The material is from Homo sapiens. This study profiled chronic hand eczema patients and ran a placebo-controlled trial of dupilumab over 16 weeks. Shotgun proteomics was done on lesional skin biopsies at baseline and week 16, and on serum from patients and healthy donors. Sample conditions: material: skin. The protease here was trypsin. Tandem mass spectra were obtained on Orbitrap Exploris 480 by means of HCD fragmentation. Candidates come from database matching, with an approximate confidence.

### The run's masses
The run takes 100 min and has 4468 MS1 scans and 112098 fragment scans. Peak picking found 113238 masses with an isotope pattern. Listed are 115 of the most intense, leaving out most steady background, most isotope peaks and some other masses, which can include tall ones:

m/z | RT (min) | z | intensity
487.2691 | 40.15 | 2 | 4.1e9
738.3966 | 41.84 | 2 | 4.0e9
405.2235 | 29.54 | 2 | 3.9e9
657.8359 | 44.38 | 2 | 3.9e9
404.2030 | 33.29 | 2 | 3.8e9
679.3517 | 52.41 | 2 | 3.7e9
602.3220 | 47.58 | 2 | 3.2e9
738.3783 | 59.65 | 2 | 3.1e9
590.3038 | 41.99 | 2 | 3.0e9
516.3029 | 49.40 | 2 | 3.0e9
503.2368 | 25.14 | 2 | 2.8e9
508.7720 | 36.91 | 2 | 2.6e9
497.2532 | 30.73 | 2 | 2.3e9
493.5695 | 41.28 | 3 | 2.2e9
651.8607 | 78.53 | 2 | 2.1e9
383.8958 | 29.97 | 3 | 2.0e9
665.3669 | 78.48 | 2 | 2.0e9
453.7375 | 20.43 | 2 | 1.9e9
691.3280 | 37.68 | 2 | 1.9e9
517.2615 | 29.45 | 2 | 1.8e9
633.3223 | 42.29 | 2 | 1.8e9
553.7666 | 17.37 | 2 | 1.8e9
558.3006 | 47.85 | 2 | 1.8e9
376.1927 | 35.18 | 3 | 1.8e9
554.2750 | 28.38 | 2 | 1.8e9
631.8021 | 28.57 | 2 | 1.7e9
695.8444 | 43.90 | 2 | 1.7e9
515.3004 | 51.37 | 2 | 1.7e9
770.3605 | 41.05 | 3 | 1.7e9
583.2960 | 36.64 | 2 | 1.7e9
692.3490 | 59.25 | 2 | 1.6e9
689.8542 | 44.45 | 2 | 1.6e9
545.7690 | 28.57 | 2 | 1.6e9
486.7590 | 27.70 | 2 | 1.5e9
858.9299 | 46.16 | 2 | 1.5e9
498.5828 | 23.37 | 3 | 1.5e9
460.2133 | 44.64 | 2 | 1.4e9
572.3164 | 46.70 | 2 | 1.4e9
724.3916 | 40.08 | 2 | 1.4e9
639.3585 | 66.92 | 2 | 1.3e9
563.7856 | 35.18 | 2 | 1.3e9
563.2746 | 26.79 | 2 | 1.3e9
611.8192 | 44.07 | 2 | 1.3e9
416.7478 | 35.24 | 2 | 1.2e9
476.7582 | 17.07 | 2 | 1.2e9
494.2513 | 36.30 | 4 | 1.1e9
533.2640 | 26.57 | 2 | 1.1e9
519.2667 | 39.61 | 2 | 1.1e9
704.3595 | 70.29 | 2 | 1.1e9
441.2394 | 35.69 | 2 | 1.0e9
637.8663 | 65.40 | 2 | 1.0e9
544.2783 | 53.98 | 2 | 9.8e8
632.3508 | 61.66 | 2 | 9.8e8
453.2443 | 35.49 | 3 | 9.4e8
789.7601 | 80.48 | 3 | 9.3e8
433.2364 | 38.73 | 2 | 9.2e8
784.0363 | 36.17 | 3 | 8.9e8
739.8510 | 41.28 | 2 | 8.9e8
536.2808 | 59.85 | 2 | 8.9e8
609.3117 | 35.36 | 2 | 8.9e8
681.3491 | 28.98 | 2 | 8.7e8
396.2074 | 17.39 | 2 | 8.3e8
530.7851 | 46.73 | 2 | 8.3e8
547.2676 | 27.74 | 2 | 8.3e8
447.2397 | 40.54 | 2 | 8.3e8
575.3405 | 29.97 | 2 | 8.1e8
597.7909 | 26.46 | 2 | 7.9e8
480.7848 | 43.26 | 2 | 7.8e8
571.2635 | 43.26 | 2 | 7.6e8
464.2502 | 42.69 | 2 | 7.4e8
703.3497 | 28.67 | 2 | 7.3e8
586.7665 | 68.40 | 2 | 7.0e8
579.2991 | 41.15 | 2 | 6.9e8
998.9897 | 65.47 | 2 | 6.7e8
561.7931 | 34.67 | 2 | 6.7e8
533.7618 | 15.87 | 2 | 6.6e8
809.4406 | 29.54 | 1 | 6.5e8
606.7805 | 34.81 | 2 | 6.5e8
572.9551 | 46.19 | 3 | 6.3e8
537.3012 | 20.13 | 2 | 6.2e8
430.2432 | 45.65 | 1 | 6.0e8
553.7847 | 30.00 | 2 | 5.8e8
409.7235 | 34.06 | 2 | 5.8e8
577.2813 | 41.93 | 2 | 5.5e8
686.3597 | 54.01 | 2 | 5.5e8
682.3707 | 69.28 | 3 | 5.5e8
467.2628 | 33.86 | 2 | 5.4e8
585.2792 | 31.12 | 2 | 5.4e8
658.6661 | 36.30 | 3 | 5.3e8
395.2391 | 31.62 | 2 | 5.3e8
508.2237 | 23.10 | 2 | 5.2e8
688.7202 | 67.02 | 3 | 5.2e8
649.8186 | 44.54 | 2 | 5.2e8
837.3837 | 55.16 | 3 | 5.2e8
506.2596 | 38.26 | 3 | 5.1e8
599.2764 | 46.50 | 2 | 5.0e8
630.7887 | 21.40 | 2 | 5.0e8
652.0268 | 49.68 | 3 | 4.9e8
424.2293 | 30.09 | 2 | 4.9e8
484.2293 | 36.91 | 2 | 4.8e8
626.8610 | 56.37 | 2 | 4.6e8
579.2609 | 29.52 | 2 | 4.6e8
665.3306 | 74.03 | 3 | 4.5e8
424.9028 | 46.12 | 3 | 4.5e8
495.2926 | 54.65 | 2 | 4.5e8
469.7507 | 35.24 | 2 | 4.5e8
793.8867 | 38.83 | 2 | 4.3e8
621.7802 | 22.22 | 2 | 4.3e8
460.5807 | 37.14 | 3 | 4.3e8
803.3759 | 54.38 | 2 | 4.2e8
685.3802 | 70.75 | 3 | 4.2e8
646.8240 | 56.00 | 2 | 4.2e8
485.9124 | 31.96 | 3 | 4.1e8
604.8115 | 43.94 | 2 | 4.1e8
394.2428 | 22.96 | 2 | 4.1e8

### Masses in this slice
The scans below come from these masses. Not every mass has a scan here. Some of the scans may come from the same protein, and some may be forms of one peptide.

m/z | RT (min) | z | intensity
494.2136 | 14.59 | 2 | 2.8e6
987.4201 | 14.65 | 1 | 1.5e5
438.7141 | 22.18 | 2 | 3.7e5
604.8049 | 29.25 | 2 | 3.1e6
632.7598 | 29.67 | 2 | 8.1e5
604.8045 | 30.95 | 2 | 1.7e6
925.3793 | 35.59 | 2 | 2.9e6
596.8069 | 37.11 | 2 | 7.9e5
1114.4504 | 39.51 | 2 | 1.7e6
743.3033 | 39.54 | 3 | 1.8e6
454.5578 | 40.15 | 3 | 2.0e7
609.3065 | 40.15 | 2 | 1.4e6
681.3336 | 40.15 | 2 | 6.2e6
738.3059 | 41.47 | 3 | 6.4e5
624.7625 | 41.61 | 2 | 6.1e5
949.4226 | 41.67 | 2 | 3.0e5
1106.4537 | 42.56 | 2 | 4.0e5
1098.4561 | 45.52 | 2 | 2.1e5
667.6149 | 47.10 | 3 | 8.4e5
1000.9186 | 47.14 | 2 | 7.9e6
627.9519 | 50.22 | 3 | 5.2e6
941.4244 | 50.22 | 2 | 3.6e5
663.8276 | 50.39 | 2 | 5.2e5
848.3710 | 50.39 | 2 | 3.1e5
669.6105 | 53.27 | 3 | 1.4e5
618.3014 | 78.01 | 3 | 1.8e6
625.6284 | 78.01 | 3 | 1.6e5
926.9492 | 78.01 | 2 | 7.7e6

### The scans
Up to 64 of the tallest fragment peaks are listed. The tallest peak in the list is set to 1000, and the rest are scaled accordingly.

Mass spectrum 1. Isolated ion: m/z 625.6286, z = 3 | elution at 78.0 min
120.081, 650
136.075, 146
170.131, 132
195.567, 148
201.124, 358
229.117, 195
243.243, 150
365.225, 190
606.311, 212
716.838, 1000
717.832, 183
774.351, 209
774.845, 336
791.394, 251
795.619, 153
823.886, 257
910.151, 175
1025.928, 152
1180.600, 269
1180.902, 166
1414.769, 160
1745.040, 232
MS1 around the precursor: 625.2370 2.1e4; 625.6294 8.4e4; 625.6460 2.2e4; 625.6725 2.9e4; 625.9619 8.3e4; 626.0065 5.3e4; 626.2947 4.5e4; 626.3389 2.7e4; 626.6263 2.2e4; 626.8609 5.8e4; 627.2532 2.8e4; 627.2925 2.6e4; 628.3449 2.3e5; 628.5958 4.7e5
Proposed sequence: EVVDPEVFFNATGC[Carbamidomethyl]LR and a sodium ion in place of a proton (+21.982 Da), position not fixed by the fragments
Assignment confidence: 0.40
Alternative assignments: anything else, 0.60
Fragment matches:
imm(F) 120.081
a2+ 201.124
b2+ 229.117
y5+ 606.311
y12++ 716.838
y13++ 774.351
y7+ 791.394
y14++ 823.886

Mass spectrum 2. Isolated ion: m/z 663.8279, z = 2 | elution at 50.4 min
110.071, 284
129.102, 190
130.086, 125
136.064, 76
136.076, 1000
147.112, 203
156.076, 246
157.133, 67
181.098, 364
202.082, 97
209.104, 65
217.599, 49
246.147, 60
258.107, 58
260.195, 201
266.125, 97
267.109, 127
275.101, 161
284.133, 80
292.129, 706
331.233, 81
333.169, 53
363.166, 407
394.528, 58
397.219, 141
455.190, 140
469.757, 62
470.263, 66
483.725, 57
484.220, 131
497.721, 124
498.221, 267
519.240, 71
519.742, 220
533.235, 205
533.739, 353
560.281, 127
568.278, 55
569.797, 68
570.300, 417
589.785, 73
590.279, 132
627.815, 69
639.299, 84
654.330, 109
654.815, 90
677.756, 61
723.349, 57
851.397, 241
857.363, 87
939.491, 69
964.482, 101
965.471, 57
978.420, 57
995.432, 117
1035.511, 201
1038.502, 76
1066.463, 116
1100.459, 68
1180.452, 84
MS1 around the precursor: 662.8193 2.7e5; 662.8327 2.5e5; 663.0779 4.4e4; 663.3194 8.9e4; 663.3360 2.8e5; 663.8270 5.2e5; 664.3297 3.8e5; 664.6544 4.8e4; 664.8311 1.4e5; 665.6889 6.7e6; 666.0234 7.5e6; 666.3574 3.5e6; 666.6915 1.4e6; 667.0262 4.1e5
Proposed sequence: YQAIGAYYIQH
Assignment confidence: 0.99
Fragment matches:
imm(H) 110.071
imm(Y) 136.076
y1+ 156.076
y2-H2O+ 266.125
y2-NH3+ 267.109
b2-NH3+ 275.101
y2+ 284.133
b2+ 292.129
b3+ 363.166
y3+ 397.219
int GAYY 455.190
y4+ 560.281
int YYIQ 568.278
prec-H2O++ 654.815
y5+ 723.349
y7+ 851.397
y8+ 964.482
y9+ 1035.511

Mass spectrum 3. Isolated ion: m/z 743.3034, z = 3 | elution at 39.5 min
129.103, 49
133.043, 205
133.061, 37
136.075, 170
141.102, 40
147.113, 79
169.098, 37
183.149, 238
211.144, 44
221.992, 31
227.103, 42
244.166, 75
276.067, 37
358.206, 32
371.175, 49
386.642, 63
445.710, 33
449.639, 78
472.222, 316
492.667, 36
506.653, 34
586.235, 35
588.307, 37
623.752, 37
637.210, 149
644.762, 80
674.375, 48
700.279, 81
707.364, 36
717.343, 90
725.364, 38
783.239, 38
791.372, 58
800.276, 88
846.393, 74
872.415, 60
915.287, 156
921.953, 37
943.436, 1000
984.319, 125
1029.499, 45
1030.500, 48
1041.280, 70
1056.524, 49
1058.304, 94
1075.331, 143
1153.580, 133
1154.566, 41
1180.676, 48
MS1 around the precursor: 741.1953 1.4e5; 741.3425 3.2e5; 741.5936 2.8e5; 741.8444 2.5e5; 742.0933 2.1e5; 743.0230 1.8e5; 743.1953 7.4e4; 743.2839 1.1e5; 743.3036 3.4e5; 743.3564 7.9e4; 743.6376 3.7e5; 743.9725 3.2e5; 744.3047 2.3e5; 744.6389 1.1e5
Proposed sequence: M[Oxidation]M[Oxidation]NNNYDC[Carbamidomethyl]PLPEEETNPK
Assignment confidence: 0.99
Fragment matches:
y1-H2O+ 129.103
imm(C(cam)) 133.043
imm(Y) 136.075
y1+ 147.113
int PL-CO 183.149
int PL 211.144
int PE 227.103
y2+ 244.166
int DC[Carbamidomethyl] 276.067
y3+ 358.206
int C[Carbamidomethyl]PL 371.175
y8++ 472.222
int PEEET 586.235
y5+ 588.307
b5+ 637.210
int PEEETN 700.279
y6+ 717.343
b6-NH3+ 783.239
b6+ 800.276
y7+ 846.393
b7+ 915.287
y8+ 943.436
y9+ 1056.524
b8-NH3+ 1058.304
b8+ 1075.331
y10+ 1153.580

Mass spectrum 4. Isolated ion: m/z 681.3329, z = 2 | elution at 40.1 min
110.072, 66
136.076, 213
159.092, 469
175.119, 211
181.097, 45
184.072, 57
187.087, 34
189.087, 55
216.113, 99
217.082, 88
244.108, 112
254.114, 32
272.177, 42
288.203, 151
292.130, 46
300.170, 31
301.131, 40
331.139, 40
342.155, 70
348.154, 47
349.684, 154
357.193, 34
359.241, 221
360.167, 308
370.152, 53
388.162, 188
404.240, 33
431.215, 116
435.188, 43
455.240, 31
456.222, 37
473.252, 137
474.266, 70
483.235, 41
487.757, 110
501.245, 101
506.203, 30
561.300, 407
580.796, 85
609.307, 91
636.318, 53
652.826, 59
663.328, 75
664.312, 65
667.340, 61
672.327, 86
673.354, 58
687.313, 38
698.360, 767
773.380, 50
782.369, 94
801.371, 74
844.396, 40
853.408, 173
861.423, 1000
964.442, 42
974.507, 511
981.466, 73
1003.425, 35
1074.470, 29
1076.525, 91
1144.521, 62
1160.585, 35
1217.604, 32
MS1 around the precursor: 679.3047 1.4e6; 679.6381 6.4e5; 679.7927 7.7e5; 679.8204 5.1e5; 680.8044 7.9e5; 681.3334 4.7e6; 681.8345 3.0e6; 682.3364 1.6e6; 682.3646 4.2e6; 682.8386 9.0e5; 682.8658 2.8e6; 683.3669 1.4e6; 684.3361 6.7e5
Proposed sequence: GSGWLYHSDAIR
Assignment confidence: 0.99
Fragment matches:
imm(H) 110.072
imm(Y) 136.076
imm(W) 159.092
y1+ 175.119
b3-H2O+ 184.072
int GW-CO 216.113
int GW 244.108
int WL-CO 272.177
y2+ 288.203
int WL 300.170
int YH 301.131
int SGW 331.139
y6++ 349.684
int GWL 357.193
y3+ 359.241
a4+ 360.167
b4-H2O+ 370.152
b4+ 388.162
y7++ 431.215
a5+ 473.252
y4+ 474.266
b5-H2O+ 483.235
y8++ 487.757
b5+ 501.245
y5+ 561.300
y9++ 580.796
y10++ 609.307
a6+ 636.318
y11++ 652.826
b6+ 664.312
prec-H2O++ 672.327
y6+ 698.360
b7+ 801.371
y7-NH3+ 844.396
y7+ 861.423
y8+ 974.507
b9+ 1003.425
b10+ 1074.470
y9+ 1160.585
y10+ 1217.604
Likely also present: SEYQADYESLR, charge 2, m/z 680.81; its peaks: b2+ 217.082, y5+ 667.340, y6+ 782.369, y7+ 853.408, y8+ 981.466, y9+ 1144.521

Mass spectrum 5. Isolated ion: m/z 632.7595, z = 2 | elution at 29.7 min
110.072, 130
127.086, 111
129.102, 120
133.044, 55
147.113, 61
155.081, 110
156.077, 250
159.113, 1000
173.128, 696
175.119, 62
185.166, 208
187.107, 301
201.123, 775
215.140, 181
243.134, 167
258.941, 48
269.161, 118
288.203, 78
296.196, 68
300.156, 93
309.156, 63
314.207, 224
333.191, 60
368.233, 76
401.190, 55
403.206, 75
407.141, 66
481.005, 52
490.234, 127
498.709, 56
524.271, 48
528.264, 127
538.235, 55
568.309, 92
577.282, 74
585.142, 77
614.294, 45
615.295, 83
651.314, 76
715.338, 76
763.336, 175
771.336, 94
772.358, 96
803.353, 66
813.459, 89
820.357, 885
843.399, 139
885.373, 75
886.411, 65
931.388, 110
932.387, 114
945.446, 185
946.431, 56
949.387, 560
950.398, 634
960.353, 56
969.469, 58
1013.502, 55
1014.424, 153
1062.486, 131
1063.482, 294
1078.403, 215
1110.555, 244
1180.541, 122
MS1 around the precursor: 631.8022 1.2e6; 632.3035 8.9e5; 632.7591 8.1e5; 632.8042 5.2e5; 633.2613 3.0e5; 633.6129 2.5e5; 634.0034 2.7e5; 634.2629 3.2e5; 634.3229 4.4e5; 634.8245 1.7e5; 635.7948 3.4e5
Proposed sequence: SVENC[Carbamidomethyl]M[Oxidation]C[Carbamidomethyl]VLH
Assignment confidence: 0.99
Fragment matches:
imm(H) 110.072
imm(C(cam)) 133.044
y1+ 156.077
a2+ 159.113
b2+ 187.107
y2+ 269.161
y3+ 368.233
int M[Oxidation]C[Carbamidomethyl]V 407.141
y4+ 528.264
y7-CH4SO+ 885.373
y7+ 949.387
y7+ M+1 950.398
y8+ 1078.403

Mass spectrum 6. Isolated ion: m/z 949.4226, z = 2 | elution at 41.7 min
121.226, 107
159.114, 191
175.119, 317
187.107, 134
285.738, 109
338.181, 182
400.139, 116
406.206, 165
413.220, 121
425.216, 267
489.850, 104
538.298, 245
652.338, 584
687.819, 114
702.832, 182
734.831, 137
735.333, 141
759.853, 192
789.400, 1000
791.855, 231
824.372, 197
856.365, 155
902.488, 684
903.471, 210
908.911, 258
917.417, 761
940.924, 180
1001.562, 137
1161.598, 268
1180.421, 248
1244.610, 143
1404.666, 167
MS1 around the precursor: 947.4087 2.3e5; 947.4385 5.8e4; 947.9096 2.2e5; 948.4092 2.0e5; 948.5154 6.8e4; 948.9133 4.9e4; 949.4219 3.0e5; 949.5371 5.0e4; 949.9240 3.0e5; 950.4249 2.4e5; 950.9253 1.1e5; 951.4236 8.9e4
Against scan 5, this peptide measures about 633.33 Da heavier. Recurring here: that scan's b2+. Moved by the same mass: scan 5's y1+ to 789.400 (y6+ here), y2+ to 902.488 (y7+ here), y3+ to 1001.562 (y8+ here), y4+ to 1161.598 (y9+ here).
Proposed sequence: SVENC[Carbamidomethyl]M[Oxidation]C[Carbamidomethyl]VLHNLSYR
Assignment confidence: 0.99
Fragment matches:
a2+ 159.114
y1+ 175.119
b2+ 187.107
y2+ 338.181
y3+ 425.216
y4+ 538.298
y5+ 652.338
y11-CH4SO++ 702.832
y11++ 734.831
y11++ M+1 735.333
y12-CH4SO++ 759.853
y6+ 789.400
y12++ 791.855
y13-CH4SO++ 824.372
y13++ 856.365
y7+ 902.488
prec-CH4SO++ 917.417
prec-NH3++ 940.924
y8+ 1001.562
y9+ 1161.598

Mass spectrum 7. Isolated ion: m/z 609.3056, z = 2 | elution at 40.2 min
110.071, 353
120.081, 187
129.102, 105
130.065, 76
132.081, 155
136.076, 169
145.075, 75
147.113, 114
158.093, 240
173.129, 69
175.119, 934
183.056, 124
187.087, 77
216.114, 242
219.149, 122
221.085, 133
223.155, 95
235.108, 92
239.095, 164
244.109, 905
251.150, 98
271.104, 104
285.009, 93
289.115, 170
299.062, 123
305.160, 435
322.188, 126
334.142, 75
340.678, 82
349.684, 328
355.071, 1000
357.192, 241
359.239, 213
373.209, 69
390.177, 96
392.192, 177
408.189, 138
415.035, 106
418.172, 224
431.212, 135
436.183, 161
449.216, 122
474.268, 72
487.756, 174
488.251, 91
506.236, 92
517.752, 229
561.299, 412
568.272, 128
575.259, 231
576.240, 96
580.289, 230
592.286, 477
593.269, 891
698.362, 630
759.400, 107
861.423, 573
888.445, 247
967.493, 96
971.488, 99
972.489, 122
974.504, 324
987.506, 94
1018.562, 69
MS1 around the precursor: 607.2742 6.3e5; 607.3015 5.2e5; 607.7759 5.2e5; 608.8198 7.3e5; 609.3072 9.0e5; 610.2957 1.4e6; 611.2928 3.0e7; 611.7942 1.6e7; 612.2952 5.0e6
Compared with scan 4, this peptide measures about 144.05 Da lighter. The two peak together, so the shorter may have broken off the longer in the ion source. Shared peaks include that scan's y4+, y5+, y6+, y6++, y7+, y7++, y8+ and y8++. Shifted by that mass: that scan's b4+ to 244.109 (b2+ here), b5+ to 357.192 (b3+ here).
Proposed sequence: GWLYHSDAIR
Assignment confidence: 0.99
Fragment matches:
imm(H) 110.071
imm(Y) 136.076
y1-NH3+ 158.093
y1+ 175.119
a2+ 216.114
b2+ 244.109
y6-H2O++ 340.678
y6++ 349.684
b3+ 357.192
y3+ 359.239
y7++ 431.212
y4+ 474.268
y8++ 487.756
y5+ 561.299
y6+ 698.362
y7+ 861.423
y8+ 974.504

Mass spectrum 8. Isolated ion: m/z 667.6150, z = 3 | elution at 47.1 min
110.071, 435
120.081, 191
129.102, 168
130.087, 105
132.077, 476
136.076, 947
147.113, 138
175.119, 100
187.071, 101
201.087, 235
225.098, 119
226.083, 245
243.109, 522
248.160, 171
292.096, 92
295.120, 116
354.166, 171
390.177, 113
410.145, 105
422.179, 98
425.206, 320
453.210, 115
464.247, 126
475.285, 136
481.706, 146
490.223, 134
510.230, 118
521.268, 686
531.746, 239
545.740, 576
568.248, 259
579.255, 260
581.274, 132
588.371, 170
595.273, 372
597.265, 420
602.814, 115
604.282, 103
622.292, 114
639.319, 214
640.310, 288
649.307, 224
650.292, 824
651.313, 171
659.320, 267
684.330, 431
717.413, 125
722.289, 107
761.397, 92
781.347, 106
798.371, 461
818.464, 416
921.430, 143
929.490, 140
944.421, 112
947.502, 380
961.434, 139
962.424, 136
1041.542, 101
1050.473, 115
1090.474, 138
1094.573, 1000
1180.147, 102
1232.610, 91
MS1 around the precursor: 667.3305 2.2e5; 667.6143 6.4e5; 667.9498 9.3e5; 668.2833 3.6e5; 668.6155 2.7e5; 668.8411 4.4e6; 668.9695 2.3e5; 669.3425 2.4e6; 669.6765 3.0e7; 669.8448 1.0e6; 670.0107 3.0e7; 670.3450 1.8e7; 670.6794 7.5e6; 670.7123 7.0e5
Proposed sequence: GSM[Oxidation]YDGLADNYNYGTTSR
Assignment confidence: 0.90
Fragment matches:
imm(Y) 136.076
y1+ 175.119
b3+ 292.096
y4+ 464.247
y5+ 521.268
y6+ 684.330
b7-H2O+ 722.289
y7-NH3+ 781.347
y7+ 798.371
y8-NH3+ 944.421
y8+ 961.434

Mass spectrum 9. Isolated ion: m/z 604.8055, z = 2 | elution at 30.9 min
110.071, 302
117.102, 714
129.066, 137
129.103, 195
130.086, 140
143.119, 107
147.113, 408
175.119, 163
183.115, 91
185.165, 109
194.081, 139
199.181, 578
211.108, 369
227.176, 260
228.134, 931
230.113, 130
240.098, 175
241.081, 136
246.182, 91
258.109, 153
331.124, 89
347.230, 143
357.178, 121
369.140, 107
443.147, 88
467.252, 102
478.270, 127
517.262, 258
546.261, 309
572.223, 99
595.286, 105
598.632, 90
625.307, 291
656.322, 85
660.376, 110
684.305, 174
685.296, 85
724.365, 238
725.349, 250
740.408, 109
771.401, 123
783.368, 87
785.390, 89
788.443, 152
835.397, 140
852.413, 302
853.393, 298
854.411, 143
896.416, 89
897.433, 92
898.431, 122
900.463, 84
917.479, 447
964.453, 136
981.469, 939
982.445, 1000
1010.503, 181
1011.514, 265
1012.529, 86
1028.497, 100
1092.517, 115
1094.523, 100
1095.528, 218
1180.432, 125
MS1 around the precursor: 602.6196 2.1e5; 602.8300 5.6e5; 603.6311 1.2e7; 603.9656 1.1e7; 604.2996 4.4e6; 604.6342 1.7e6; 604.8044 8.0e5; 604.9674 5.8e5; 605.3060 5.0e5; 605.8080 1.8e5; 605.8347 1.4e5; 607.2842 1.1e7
Proposed sequence: VQEQVM[Oxidation]MTVK
Assignment confidence: 0.95
Fragment matches:
y1-H2O+ 129.103
y1-NH3+ 130.086
y1+ 147.113
b2-NH3+ 211.108
b2+ 228.134
y2+ 246.182
y3+ 347.230
b3+ 357.178
y4+ 478.270
y9-H2O++ 546.261
y5+ 625.307
y6-CH4SO+ 660.376
y8-CH4SO+ 917.479
y8-NH3+ 964.453
y8+ 981.469
y9-NH3+ 1092.517

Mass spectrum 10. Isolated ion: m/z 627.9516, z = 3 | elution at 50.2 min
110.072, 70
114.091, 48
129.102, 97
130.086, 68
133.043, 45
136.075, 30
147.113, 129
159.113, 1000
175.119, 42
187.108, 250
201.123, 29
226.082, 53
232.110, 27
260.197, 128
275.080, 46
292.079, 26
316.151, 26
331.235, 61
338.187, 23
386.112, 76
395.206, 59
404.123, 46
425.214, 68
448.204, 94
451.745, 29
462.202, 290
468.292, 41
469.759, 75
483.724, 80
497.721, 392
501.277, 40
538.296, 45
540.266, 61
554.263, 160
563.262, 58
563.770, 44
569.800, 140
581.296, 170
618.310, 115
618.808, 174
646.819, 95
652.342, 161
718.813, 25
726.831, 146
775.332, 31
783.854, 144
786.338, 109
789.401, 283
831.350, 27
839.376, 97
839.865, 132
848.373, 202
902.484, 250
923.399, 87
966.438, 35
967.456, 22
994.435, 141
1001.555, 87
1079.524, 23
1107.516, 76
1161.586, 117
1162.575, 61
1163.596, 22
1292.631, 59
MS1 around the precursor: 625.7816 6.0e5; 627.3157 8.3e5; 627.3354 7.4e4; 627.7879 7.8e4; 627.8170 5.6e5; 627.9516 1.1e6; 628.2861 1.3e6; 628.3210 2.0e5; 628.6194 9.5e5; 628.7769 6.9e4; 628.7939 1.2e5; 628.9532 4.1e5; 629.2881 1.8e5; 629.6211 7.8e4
Compared with scan 6, the neutral mass is about 16.00 Da lighter. Recurring here: scan 6's y2+, y3+, y4+, y5+, y6+, y7+, y8+ and y9+. Moved by the same mass, divided by the ion's charge: that scan's y11++ to 726.831, y12++ to 783.854, y13++ to 848.373.
Proposed sequence: SVENC[Carbamidomethyl]MC[Carbamidomethyl]VLHNLSYR
Assignment confidence: 0.99
Fragment matches:
imm(H) 110.072
imm(C(cam)) 133.043
imm(Y) 136.075
a2+ 159.113
y1+ 175.119
b2+ 187.108
int LS 201.123
int NC[Carbamidomethyl] 275.080
int C[Carbamidomethyl]M 292.079
b3+ 316.151
y2+ 338.187
int ENC[Carbamidomethyl]-H2O 386.112
y6++ 395.206
int ENC[Carbamidomethyl] 404.123
y3+ 425.214
y7++ 451.745
y8++ 501.277
y4+ 538.296
y9++ 581.296
y10++ 646.819
y5+ 652.342
y11++ 726.831
y12-NH3++ 775.332
y12++ 783.854
y6+ 789.401
y13-H2O++ 839.376
y13-NH3++ 839.865
y13++ 848.373
y7+ 902.484
y8+ 1001.555
y9+ 1161.586
y10+ 1292.631

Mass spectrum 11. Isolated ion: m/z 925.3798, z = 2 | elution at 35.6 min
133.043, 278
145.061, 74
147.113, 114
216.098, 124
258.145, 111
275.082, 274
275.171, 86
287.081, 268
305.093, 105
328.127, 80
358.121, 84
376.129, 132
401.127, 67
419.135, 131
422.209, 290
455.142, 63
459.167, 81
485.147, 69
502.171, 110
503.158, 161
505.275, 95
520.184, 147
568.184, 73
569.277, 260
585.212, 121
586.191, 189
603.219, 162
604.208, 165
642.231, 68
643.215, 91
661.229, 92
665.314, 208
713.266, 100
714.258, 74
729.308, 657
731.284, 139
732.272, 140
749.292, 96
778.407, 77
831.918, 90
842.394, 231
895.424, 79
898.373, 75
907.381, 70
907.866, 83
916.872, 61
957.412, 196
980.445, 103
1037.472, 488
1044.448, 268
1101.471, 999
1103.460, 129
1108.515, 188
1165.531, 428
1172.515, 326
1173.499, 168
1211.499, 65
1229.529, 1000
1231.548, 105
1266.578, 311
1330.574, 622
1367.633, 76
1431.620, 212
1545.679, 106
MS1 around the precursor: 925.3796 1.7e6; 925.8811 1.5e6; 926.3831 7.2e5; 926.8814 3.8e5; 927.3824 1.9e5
Proposed sequence: GSC[Carbamidomethyl]NTTGAGSDIC[Carbamidomethyl]FM[Oxidation]QK
Assignment confidence: 0.99
Fragment matches:
imm(C(cam)) 133.043
b2+ 145.061
y1+ 147.113
int NT 216.098
y2-NH3+ 258.145
int C[Carbamidomethyl]N 275.082
y2+ 275.171
b3-H2O+ 287.081
b3+ 305.093
int C[Carbamidomethyl]NT-H2O 358.121
int C[Carbamidomethyl]NT 376.129
b4-H2O+ 401.127
b4+ 419.135
y3+ 422.209
int C[Carbamidomethyl]FM[Oxidation] 455.142
b5-H2O+ 502.171
b5-NH3+ 503.158
y4-CH4SO+ 505.275
b5+ 520.184
y4+ 569.277
b6-H2O+ 603.219
b6-NH3+ 604.208
b7-NH3+ 661.229
y5-CH4SO+ 665.314
y5+ 729.308
b8-H2O+ 731.284
b8-NH3+ 732.272
b8+ 749.292
y6+ 842.394
prec-NH3++ 916.872
y7+ 957.412
y9-CH4SO+ 1037.472
y8+ 1044.448
y9+ 1101.471
b12-H2O+ 1103.460
y10-CH4SO+ 1108.515
y11-CH4SO+ 1165.531
y10+ 1172.515
y11+ 1229.529
y12-CH4SO+ 1266.578
y12+ 1330.574
y13-CH4SO+ 1367.633
y13+ 1431.620
y14+ 1545.679

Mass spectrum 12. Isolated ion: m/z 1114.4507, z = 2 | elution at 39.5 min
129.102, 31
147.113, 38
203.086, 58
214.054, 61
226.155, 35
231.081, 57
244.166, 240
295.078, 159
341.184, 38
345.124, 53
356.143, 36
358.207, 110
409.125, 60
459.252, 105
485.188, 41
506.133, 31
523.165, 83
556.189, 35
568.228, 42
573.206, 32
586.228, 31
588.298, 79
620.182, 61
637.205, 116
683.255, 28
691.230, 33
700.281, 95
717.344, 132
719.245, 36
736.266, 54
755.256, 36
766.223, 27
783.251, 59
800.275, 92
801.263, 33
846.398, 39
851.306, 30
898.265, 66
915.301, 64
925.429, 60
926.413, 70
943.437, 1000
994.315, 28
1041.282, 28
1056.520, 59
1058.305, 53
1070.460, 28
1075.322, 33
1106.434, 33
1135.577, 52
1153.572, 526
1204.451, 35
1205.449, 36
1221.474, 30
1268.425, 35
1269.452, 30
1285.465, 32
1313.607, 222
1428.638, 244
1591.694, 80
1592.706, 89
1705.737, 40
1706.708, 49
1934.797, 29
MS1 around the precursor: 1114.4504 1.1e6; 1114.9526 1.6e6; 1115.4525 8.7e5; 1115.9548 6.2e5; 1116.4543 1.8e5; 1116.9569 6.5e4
The same neutral mass as scan 3, in a different charge state and at about the same time. Recurring here: that scan's y1+, y2+, y3+, y5+, y6+, y8+, y9+ and y10+.
Proposed sequence: M[Oxidation]M[Oxidation]NNNYDC[Carbamidomethyl]PLPEEETNPK
Assignment confidence: 0.99
Fragment matches:
y1-H2O+ 129.102
y1+ 147.113
y2-H2O+ 226.155
b2-CH4SO+ 231.081
y2+ 244.166
b2+ 295.078
y3-NH3+ 341.184
b3-CH4SO+ 345.124
int PEE 356.143
y3+ 358.207
b3+ 409.125
y4+ 459.252
int PEEE 485.188
b4-NH3+ 506.133
b4+ 523.165
b5-CH4SO+ 573.206
y5+ 588.298
b5-NH3+ 620.182
b5+ 637.205
int PEEETN 700.281
y6+ 717.344
b6-NH3+ 783.251
b6+ 800.275
b7-NH3+ 898.265
b7+ 915.301
y8-H2O+ 925.429
y8-NH3+ 926.413
y8+ 943.437
y9+ 1056.520
b8-NH3+ 1058.305
b8+ 1075.322
y10-H2O+ 1135.577
y10+ 1153.572
b10-CH4SO+ 1221.474
b10-NH3+ 1268.425
b10+ 1285.465
y11+ 1313.607
y12+ 1428.638
y13+ 1591.694
y13+ M+1 1592.706
y14+ 1705.737

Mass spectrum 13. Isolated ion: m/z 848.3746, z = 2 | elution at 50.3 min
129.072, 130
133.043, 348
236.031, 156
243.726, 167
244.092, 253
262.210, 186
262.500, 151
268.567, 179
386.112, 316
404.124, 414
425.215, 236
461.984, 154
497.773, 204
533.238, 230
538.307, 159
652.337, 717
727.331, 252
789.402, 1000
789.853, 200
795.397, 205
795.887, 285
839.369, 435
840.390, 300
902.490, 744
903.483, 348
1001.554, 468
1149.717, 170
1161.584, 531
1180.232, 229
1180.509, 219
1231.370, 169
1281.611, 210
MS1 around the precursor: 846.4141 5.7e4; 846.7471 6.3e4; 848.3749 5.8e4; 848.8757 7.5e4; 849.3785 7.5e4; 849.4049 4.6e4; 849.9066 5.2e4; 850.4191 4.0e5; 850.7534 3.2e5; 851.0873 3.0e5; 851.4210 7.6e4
Against scan 10, this peptide measures about 186.10 Da lighter. Recurring here: scan 10's y3+, y5+, y6+, y7+, y8+ and y9+.
Proposed sequence: ENC[Carbamidomethyl]MC[Carbamidomethyl]VLHNLSYR
Assignment confidence: 0.99
Fragment matches:
imm(C(cam)) 133.043
b2+ 244.092
b3-H2O+ 386.112
b3+ 404.124
y3+ 425.215
y5+ 652.337
y6+ 789.402
prec-H2O++ 839.369
y7+ 902.490
y8+ 1001.554
y9+ 1161.584

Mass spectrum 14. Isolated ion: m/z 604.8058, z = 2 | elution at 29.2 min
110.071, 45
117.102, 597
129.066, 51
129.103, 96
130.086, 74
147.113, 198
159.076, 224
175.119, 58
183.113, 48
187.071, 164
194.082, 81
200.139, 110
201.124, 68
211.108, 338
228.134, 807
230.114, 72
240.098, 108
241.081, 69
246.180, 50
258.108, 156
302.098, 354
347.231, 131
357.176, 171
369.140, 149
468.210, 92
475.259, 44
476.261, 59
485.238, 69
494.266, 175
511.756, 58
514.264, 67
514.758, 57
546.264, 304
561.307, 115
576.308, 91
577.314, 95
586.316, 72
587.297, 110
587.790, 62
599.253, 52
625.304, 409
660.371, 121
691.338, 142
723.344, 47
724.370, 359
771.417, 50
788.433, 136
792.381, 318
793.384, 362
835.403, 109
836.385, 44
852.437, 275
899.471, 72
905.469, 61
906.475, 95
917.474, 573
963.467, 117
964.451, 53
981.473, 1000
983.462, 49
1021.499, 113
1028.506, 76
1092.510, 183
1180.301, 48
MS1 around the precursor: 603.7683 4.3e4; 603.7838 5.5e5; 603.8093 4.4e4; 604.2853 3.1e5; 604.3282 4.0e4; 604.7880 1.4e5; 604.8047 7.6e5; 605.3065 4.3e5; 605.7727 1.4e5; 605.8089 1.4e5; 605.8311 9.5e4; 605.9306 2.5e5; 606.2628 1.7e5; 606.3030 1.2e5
Same precursor as scan 9, but 2 min earlier. A modification may sit on another residue here, which would move the fragments between the two sites. Recurring here: that scan's b2+, b3+, y1+, y2+, y3+, y5+ and y8+.
Proposed sequence: VQEQVMM[Oxidation]TVK
Assignment confidence: 0.98
Fragment matches:
y1-H2O+ 129.103
y1-NH3+ 130.086
y1+ 147.113
int TV-H2O 183.113
a2+ 200.139
int TV 201.124
b2-NH3+ 211.108
b2+ 228.134
int QE-CO 230.114
int QE-H2O 240.098
y2+ 246.180
int QE 258.108
y3+ 347.231
b3+ 357.176
b4-NH3+ 468.210
y4-H2O+ 476.261
b4+ 485.238
y4+ 494.266
y9-H2O++ 546.264
y5-CH4SO+ 561.307
y5+ 625.304
y6-CH4SO+ 660.371
y6+ 724.370
y7-CH4SO+ 788.433
y7-NH3+ 835.403
y7+ 852.437
y8-CH4SO+ 917.474
y8-H2O+ 963.467
y8-NH3+ 964.451
y8+ 981.473
y9-NH3+ 1092.510
Likely also present: DADLTDTAQTR, charge 2, m/z 603.78; its peaks: y1+ 175.119, b2+ 187.071, b3+ 302.098, y4+ 475.259, y5+ 576.308, y6+ 691.338, y7+ 792.381, y8+ 905.469

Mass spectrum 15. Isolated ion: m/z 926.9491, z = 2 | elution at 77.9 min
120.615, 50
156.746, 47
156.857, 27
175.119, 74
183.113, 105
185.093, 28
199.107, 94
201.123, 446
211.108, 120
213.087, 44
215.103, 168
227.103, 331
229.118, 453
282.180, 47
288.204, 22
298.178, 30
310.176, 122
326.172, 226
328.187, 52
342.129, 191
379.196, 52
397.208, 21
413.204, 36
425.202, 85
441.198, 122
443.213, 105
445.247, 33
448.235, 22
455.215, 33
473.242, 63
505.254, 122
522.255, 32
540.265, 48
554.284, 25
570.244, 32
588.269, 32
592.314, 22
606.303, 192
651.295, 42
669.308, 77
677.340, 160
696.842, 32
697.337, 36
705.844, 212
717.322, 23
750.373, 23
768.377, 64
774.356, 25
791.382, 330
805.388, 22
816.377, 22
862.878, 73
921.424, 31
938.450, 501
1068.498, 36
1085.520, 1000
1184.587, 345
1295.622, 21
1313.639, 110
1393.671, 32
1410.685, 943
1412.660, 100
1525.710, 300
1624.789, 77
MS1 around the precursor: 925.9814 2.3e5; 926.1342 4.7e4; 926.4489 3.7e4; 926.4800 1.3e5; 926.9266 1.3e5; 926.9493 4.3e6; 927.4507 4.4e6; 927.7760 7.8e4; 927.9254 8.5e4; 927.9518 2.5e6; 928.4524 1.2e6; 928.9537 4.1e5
Proposed sequence: EVVDPEVFFNATGC[Carbamidomethyl]LR
Assignment confidence: 0.99
Fragment matches:
y1+ 175.119
int DP-CO 185.093
int PE-CO 199.107
a2+ 201.123
b2-H2O+ 211.108
int DP 213.087
int VD 215.103
int PE 227.103
b2+ 229.118
y2+ 288.204
b3-H2O+ 310.176
int PEV 326.172
b3+ 328.187
int DPE 342.129
b4-H2O+ 425.202
int VDPE 441.198
b4+ 443.213
y3+ 448.235
int PEVF 473.242
y4+ 505.254
b5-H2O+ 522.255
b5+ 540.265
y5+ 606.303
b6-H2O+ 651.295
b6+ 669.308
y6+ 677.340
y12-H2O++ 696.842
y12-NH3++ 697.337
y12++ 705.844
b7-H2O+ 750.373
b7+ 768.377
y7-NH3+ 774.356
y7+ 791.382
y8-NH3+ 921.424
y8+ 938.450
y9-NH3+ 1068.498
y9+ 1085.520
y10+ 1184.587
y11-H2O+ 1295.622
y11+ 1313.639
y12+ 1410.685
y13+ 1525.710
y14+ 1624.789

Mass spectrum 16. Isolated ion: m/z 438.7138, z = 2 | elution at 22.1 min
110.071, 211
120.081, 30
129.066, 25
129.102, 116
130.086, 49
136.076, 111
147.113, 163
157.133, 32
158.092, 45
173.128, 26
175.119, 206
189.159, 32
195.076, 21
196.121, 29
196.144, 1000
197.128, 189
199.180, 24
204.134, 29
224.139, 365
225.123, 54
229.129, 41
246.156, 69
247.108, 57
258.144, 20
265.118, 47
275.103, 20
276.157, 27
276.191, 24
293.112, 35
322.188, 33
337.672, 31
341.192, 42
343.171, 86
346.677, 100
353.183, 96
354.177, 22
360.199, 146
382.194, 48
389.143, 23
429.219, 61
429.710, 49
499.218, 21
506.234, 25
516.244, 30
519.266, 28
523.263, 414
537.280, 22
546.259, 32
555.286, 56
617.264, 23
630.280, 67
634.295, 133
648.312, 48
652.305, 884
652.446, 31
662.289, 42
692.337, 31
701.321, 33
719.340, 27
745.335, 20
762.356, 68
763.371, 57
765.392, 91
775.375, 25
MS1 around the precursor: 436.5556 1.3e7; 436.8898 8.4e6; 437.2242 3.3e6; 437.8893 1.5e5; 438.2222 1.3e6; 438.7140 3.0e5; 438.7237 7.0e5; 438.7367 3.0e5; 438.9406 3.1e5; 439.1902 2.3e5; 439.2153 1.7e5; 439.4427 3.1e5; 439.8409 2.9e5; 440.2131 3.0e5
Proposed sequence: [Gln->pyro-Glu]-QLEYNAR
Assignment confidence: 0.99
Fragment matches:
imm(Y) 136.076
y1-NH3+ 158.092
y1+ 175.119
a2+ 197.128
b2+ 225.123
y2-NH3+ 229.129
y2+ 246.156
int EY-CO 265.118
int EY-H2O 275.103
int EY 293.112
y3-NH3+ 343.171
y3+ 360.199
prec-H2O++ 429.710
b4-H2O+ 499.218
y4-NH3+ 506.234
y4+ 523.263
y5-H2O+ 634.295
y5+ 652.305
y6+ 765.392

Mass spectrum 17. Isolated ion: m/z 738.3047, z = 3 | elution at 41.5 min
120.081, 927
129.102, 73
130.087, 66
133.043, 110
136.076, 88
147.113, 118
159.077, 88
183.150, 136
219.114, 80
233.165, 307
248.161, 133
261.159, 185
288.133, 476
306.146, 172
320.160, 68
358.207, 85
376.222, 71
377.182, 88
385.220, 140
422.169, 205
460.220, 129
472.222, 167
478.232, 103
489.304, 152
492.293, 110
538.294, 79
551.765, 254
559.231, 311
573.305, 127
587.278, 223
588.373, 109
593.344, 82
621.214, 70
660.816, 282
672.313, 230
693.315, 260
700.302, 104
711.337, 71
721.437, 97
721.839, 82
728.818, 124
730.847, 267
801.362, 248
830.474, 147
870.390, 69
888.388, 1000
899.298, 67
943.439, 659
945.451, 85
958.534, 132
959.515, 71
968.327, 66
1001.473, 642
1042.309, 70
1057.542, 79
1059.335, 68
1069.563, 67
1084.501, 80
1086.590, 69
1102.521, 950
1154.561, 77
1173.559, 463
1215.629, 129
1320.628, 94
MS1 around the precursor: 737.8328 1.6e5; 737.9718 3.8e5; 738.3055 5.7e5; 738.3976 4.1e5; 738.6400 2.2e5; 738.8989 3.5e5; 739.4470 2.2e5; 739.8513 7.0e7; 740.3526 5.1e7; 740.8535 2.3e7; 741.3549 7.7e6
Proposed sequence: MM[Oxidation]NNNYDC[Carbamidomethyl]PLPEEETNPK with an M+1 precursor
Assignment confidence: 0.55
Alternative assignments: M[Oxidation]MNNNYDC[Carbamidomethyl]PLPEEETNPK with an M+1 precursor, 0.15; anything else, 0.30
Fragment matches (first sequence):
y1-H2O+ 129.102
y1-NH3+ 130.087
imm(C(cam)) 133.043
imm(Y) 136.076
y1+ 147.113
y3+ 358.207
y8++ 472.222
b5+ 621.214
b7+ 899.298
y8+ 943.439
b8-NH3+ 1042.309
b8+ 1059.335

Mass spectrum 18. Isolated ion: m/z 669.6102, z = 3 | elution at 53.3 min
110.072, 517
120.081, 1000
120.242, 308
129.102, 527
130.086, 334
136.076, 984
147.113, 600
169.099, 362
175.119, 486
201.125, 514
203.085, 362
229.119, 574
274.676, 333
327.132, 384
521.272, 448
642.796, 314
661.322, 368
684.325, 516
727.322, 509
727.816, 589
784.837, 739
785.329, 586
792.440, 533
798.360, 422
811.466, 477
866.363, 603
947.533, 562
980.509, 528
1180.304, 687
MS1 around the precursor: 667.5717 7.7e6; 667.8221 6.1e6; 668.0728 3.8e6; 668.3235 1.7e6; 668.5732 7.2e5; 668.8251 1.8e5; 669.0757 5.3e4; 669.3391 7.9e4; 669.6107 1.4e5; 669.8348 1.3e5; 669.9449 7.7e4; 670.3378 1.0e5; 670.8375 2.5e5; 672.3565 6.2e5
Proposed sequence: GSMYDGLADNYNYGTTSR + a sodium ion in place of a proton (+21.982 Da) (site open)
Assignment confidence: 0.40
Alternative assignments: anything else, 0.60
Fragment matches:
imm(Y) 136.076
y1+ 175.119
y5+ 521.272
y6+ 684.325
y13++ 727.322
y14++ 784.837
y7+ 798.360
y15++ 866.363

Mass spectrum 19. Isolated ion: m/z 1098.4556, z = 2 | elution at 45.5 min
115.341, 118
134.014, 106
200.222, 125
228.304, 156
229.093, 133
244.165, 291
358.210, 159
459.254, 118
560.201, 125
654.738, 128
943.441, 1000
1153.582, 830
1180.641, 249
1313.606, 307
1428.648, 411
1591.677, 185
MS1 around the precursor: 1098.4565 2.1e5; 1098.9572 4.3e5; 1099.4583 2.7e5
Against scan 12, the neutral mass is about 31.99 Da lighter. Recurring here: scan 12's y2+, y3+, y4+, y8+, y10+, y11+, y12+ and y13+.
Proposed sequence: MMNNNYDC[Carbamidomethyl]PLPEEETNPK
Assignment confidence: 0.90
Fragment matches:
int NN 229.093
y2+ 244.165
y3+ 358.210
y4+ 459.254
y8+ 943.441
y10+ 1153.582
y11+ 1313.606
y12+ 1428.648
y13+ 1591.677

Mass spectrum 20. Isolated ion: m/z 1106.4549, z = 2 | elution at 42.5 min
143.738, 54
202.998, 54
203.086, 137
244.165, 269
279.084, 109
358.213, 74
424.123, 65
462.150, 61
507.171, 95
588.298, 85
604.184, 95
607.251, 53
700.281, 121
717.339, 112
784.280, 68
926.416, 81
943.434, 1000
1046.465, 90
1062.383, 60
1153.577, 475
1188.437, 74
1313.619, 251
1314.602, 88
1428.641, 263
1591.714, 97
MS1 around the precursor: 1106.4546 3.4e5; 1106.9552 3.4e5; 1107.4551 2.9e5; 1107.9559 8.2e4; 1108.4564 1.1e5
Relative to scan 12, this peptide measures about 15.99 Da lighter. Shared peaks include scan 12's y3+, y5+, y6+, y8+, y10+, y11+, y12+ and y13+. Shifted by that mass: that scan's b2+ to 279.084, b4+ to 507.171, b6+ to 784.280.
Proposed sequence: MM[Oxidation]NNNYDC[Carbamidomethyl]PLPEEETNPK
Assignment confidence: 0.60
Alternative assignments: M[Oxidation]MNNNYDC[Carbamidomethyl]PLPEEETNPK, 0.40
Fragment matches (first sequence):
y2+ 244.165
b2+ 279.084
y3+ 358.213
b4+ 507.171
y5+ 588.298
b5-NH3+ 604.184
int PEEETN 700.281
y6+ 717.339
b6+ 784.280
y8-NH3+ 926.416
y8+ 943.434
y10+ 1153.577
y11+ 1313.619
y12+ 1428.641
y13+ 1591.714

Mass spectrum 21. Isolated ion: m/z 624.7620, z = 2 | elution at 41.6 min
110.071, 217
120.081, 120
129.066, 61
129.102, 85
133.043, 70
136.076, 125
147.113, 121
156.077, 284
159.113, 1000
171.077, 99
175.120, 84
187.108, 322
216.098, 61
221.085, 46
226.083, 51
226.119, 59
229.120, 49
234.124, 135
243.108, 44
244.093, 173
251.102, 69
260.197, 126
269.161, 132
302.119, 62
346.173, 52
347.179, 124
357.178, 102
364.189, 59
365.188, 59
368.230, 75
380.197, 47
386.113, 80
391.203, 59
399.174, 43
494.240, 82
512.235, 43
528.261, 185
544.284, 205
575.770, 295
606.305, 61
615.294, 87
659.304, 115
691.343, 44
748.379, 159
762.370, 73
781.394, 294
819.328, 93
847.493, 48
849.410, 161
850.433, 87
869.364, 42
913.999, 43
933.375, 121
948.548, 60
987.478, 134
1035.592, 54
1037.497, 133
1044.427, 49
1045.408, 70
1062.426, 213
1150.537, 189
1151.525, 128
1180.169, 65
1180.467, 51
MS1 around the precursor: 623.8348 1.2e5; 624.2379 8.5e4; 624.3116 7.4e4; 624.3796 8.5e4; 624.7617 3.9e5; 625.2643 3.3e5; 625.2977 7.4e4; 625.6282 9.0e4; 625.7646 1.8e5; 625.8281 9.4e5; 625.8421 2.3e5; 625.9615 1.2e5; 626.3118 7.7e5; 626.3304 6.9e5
Compared with scan 5, the neutral mass is about 16.00 Da lighter. Shared peaks include scan 5's b2+, y1+, y2+, y3+ and y4+. Shifted by that mass: scan 5's y7+ to 933.375, y8+ to 1062.426.
Proposed sequence: SVENC[Carbamidomethyl]MC[Carbamidomethyl]VLH
Assignment confidence: 0.99
Fragment matches:
imm(H) 110.071
imm(C(cam)) 133.043
y1+ 156.077
a2+ 159.113
b2+ 187.108
y2+ 269.161
y3+ 368.230
y4+ 528.261
y5+ 659.304
y6+ 819.328
y7+ 933.375
y8+ 1062.426

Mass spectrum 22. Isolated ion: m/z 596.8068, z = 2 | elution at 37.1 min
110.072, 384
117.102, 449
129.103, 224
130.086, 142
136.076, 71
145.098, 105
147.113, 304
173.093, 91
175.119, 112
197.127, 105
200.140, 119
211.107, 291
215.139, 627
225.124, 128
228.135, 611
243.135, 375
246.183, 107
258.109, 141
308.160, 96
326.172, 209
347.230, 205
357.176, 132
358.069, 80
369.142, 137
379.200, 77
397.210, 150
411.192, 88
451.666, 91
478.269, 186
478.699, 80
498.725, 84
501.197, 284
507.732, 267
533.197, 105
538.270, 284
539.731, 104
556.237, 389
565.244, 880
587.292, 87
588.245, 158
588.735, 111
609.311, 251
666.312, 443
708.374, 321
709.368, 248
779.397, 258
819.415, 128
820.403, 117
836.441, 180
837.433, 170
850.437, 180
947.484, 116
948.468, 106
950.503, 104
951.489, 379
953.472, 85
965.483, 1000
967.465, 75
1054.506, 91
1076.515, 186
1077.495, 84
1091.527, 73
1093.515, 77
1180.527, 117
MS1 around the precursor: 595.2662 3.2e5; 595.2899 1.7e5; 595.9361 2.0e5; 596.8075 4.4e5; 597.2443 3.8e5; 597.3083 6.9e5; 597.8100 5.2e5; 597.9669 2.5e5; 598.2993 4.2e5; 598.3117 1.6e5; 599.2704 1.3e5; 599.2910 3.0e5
Compared with scan 9, the neutral mass is about 16.00 Da lighter. Shared peaks include scan 9's b2+, b3+, y1+, y2+, y3+ and y4+. Moved by the same mass: scan 9's y5+ to 609.311, y8+ to 965.483.
Proposed sequence: VQEQVMMTVK
Assignment confidence: 0.99
Fragment matches:
y1-H2O+ 129.103
y1-NH3+ 130.086
y1+ 147.113
a2+ 200.140
b2-NH3+ 211.107
b2+ 228.135
y2+ 246.183
y3+ 347.230
b3+ 357.176
y4+ 478.269
y9-H2O++ 538.270
y5+ 609.311
y6+ 708.374
y7-NH3+ 819.415
y7+ 836.441
y8+ 965.483
y9-NH3+ 1076.515

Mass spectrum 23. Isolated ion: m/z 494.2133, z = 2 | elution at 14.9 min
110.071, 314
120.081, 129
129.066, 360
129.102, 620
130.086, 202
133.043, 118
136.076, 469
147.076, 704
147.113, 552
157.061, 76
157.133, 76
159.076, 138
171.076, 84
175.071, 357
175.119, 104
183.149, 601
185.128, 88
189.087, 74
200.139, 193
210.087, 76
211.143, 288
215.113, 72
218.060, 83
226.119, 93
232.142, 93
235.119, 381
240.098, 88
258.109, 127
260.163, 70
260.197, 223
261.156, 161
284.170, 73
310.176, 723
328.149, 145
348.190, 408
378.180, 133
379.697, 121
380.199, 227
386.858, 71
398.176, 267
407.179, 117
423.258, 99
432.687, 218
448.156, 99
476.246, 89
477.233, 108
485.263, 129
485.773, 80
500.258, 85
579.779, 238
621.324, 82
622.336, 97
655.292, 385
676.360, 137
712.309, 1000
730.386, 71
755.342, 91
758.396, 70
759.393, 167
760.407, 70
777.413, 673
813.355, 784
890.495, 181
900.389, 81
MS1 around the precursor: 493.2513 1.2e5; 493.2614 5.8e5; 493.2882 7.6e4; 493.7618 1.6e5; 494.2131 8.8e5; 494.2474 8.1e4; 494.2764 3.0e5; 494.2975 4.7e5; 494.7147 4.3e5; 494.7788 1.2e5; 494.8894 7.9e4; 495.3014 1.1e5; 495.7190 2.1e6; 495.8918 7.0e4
Proposed sequence: SSTGC[Carbamidomethyl]FSNK
Assignment confidence: 0.99
Fragment matches:
imm(F) 120.081
y1-H2O+ 129.102
y1-NH3+ 130.086
imm(C(cam)) 133.043
a2+ 147.076
y1+ 147.113
b2-H2O+ 157.061
b2+ 175.071
b3-H2O+ 258.109
y2+ 261.156
y5++ 328.149
y3+ 348.190
y7-H2O++ 398.176
y7++ 407.179
y5+ 655.292
y6+ 712.309
y7+ 813.355
y8+ 900.389

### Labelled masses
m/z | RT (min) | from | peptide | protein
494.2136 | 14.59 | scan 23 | SSTGC[Carbamidomethyl]FSNK | PKP1
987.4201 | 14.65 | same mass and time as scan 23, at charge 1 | SSTGC[Carbamidomethyl]FSNK | PKP1
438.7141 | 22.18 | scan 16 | [Gln->pyro-Glu]-QLEYNAR | PKP1
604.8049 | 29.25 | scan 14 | VQEQVMM[Oxidation]TVK | PKP1
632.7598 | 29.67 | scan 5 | SVENC[Carbamidomethyl]M[Oxidation]C[Carbamidomethyl]VLH | PKP1
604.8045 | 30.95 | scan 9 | VQEQVM[Oxidation]MTVK | PKP1
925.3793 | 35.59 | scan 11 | GSC[Carbamidomethyl]NTTGAGSDIC[Carbamidomethyl]FM[Oxidation]QK | PKP1
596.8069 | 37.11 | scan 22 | VQEQVMMTVK | PKP1
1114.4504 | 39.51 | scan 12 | M[Oxidation]M[Oxidation]NNNYDC[Carbamidomethyl]PLPEEETNPK | PKP1
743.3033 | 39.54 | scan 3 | M[Oxidation]M[Oxidation]NNNYDC[Carbamidomethyl]PLPEEETNPK | PKP1
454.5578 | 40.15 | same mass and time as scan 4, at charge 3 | GSGWLYHSDAIR | PKP1
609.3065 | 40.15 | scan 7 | GWLYHSDAIR | PKP1
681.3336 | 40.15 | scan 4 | GSGWLYHSDAIR | PKP1
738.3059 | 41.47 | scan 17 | MM[Oxidation]NNNYDC[Carbamidomethyl]PLPEEETNPK with an M+1 precursor (uncertain) | PKP1, if the peptide is right
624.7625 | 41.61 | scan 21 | SVENC[Carbamidomethyl]MC[Carbamidomethyl]VLH | PKP1
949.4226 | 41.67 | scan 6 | SVENC[Carbamidomethyl]M[Oxidation]C[Carbamidomethyl]VLHNLSYR | PKP1
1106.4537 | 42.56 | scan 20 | MM[Oxidation]NNNYDC[Carbamidomethyl]PLPEEETNPK (site uncertain) | PKP1
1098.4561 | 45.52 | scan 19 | MMNNNYDC[Carbamidomethyl]PLPEEETNPK | PKP1
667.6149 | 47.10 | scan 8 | GSM[Oxidation]YDGLADNYNYGTTSR | PKP1
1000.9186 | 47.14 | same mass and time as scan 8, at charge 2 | GSM[Oxidation]YDGLADNYNYGTTSR | PKP1
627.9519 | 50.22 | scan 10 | SVENC[Carbamidomethyl]MC[Carbamidomethyl]VLHNLSYR | PKP1
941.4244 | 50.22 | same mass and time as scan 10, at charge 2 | SVENC[Carbamidomethyl]MC[Carbamidomethyl]VLHNLSYR | PKP1
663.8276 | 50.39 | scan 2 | YQAIGAYYIQH | PKP1
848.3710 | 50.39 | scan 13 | ENC[Carbamidomethyl]MC[Carbamidomethyl]VLHNLSYR | PKP1
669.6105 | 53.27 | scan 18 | GSMYDGLADNYNYGTTSR and a sodium ion in place of a proton (+21.982 Da), position not fixed by the fragments (only a guess) | PKP1, if the peptide is right
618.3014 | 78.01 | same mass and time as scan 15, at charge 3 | EVVDPEVFFNATGC[Carbamidomethyl]LR | PKP1
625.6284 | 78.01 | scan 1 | EVVDPEVFFNATGC[Carbamidomethyl]LR plus a sodium ion in place of a proton (+21.982 Da), site not determined (only a guess) | PKP1, if the peptide is right
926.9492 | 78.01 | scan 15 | EVVDPEVFFNATGC[Carbamidomethyl]LR | PKP1

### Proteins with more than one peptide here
- Scans 2, 3, 4, 5, 6, 7, 8, 9, 10, 11, 12, 13, 14, 15, 16, 19, 20, 21, 22 and 23: 13 peptides of Plakophilin-1 (PKP1, Q13835). These scans cover residues 41-50, 68-85, 133-149, 261-271, 396-411, 471-485, 496-502, 509-517 and 521-550 of its 747 residues. Scans 1, 17 and 18 may belong here too.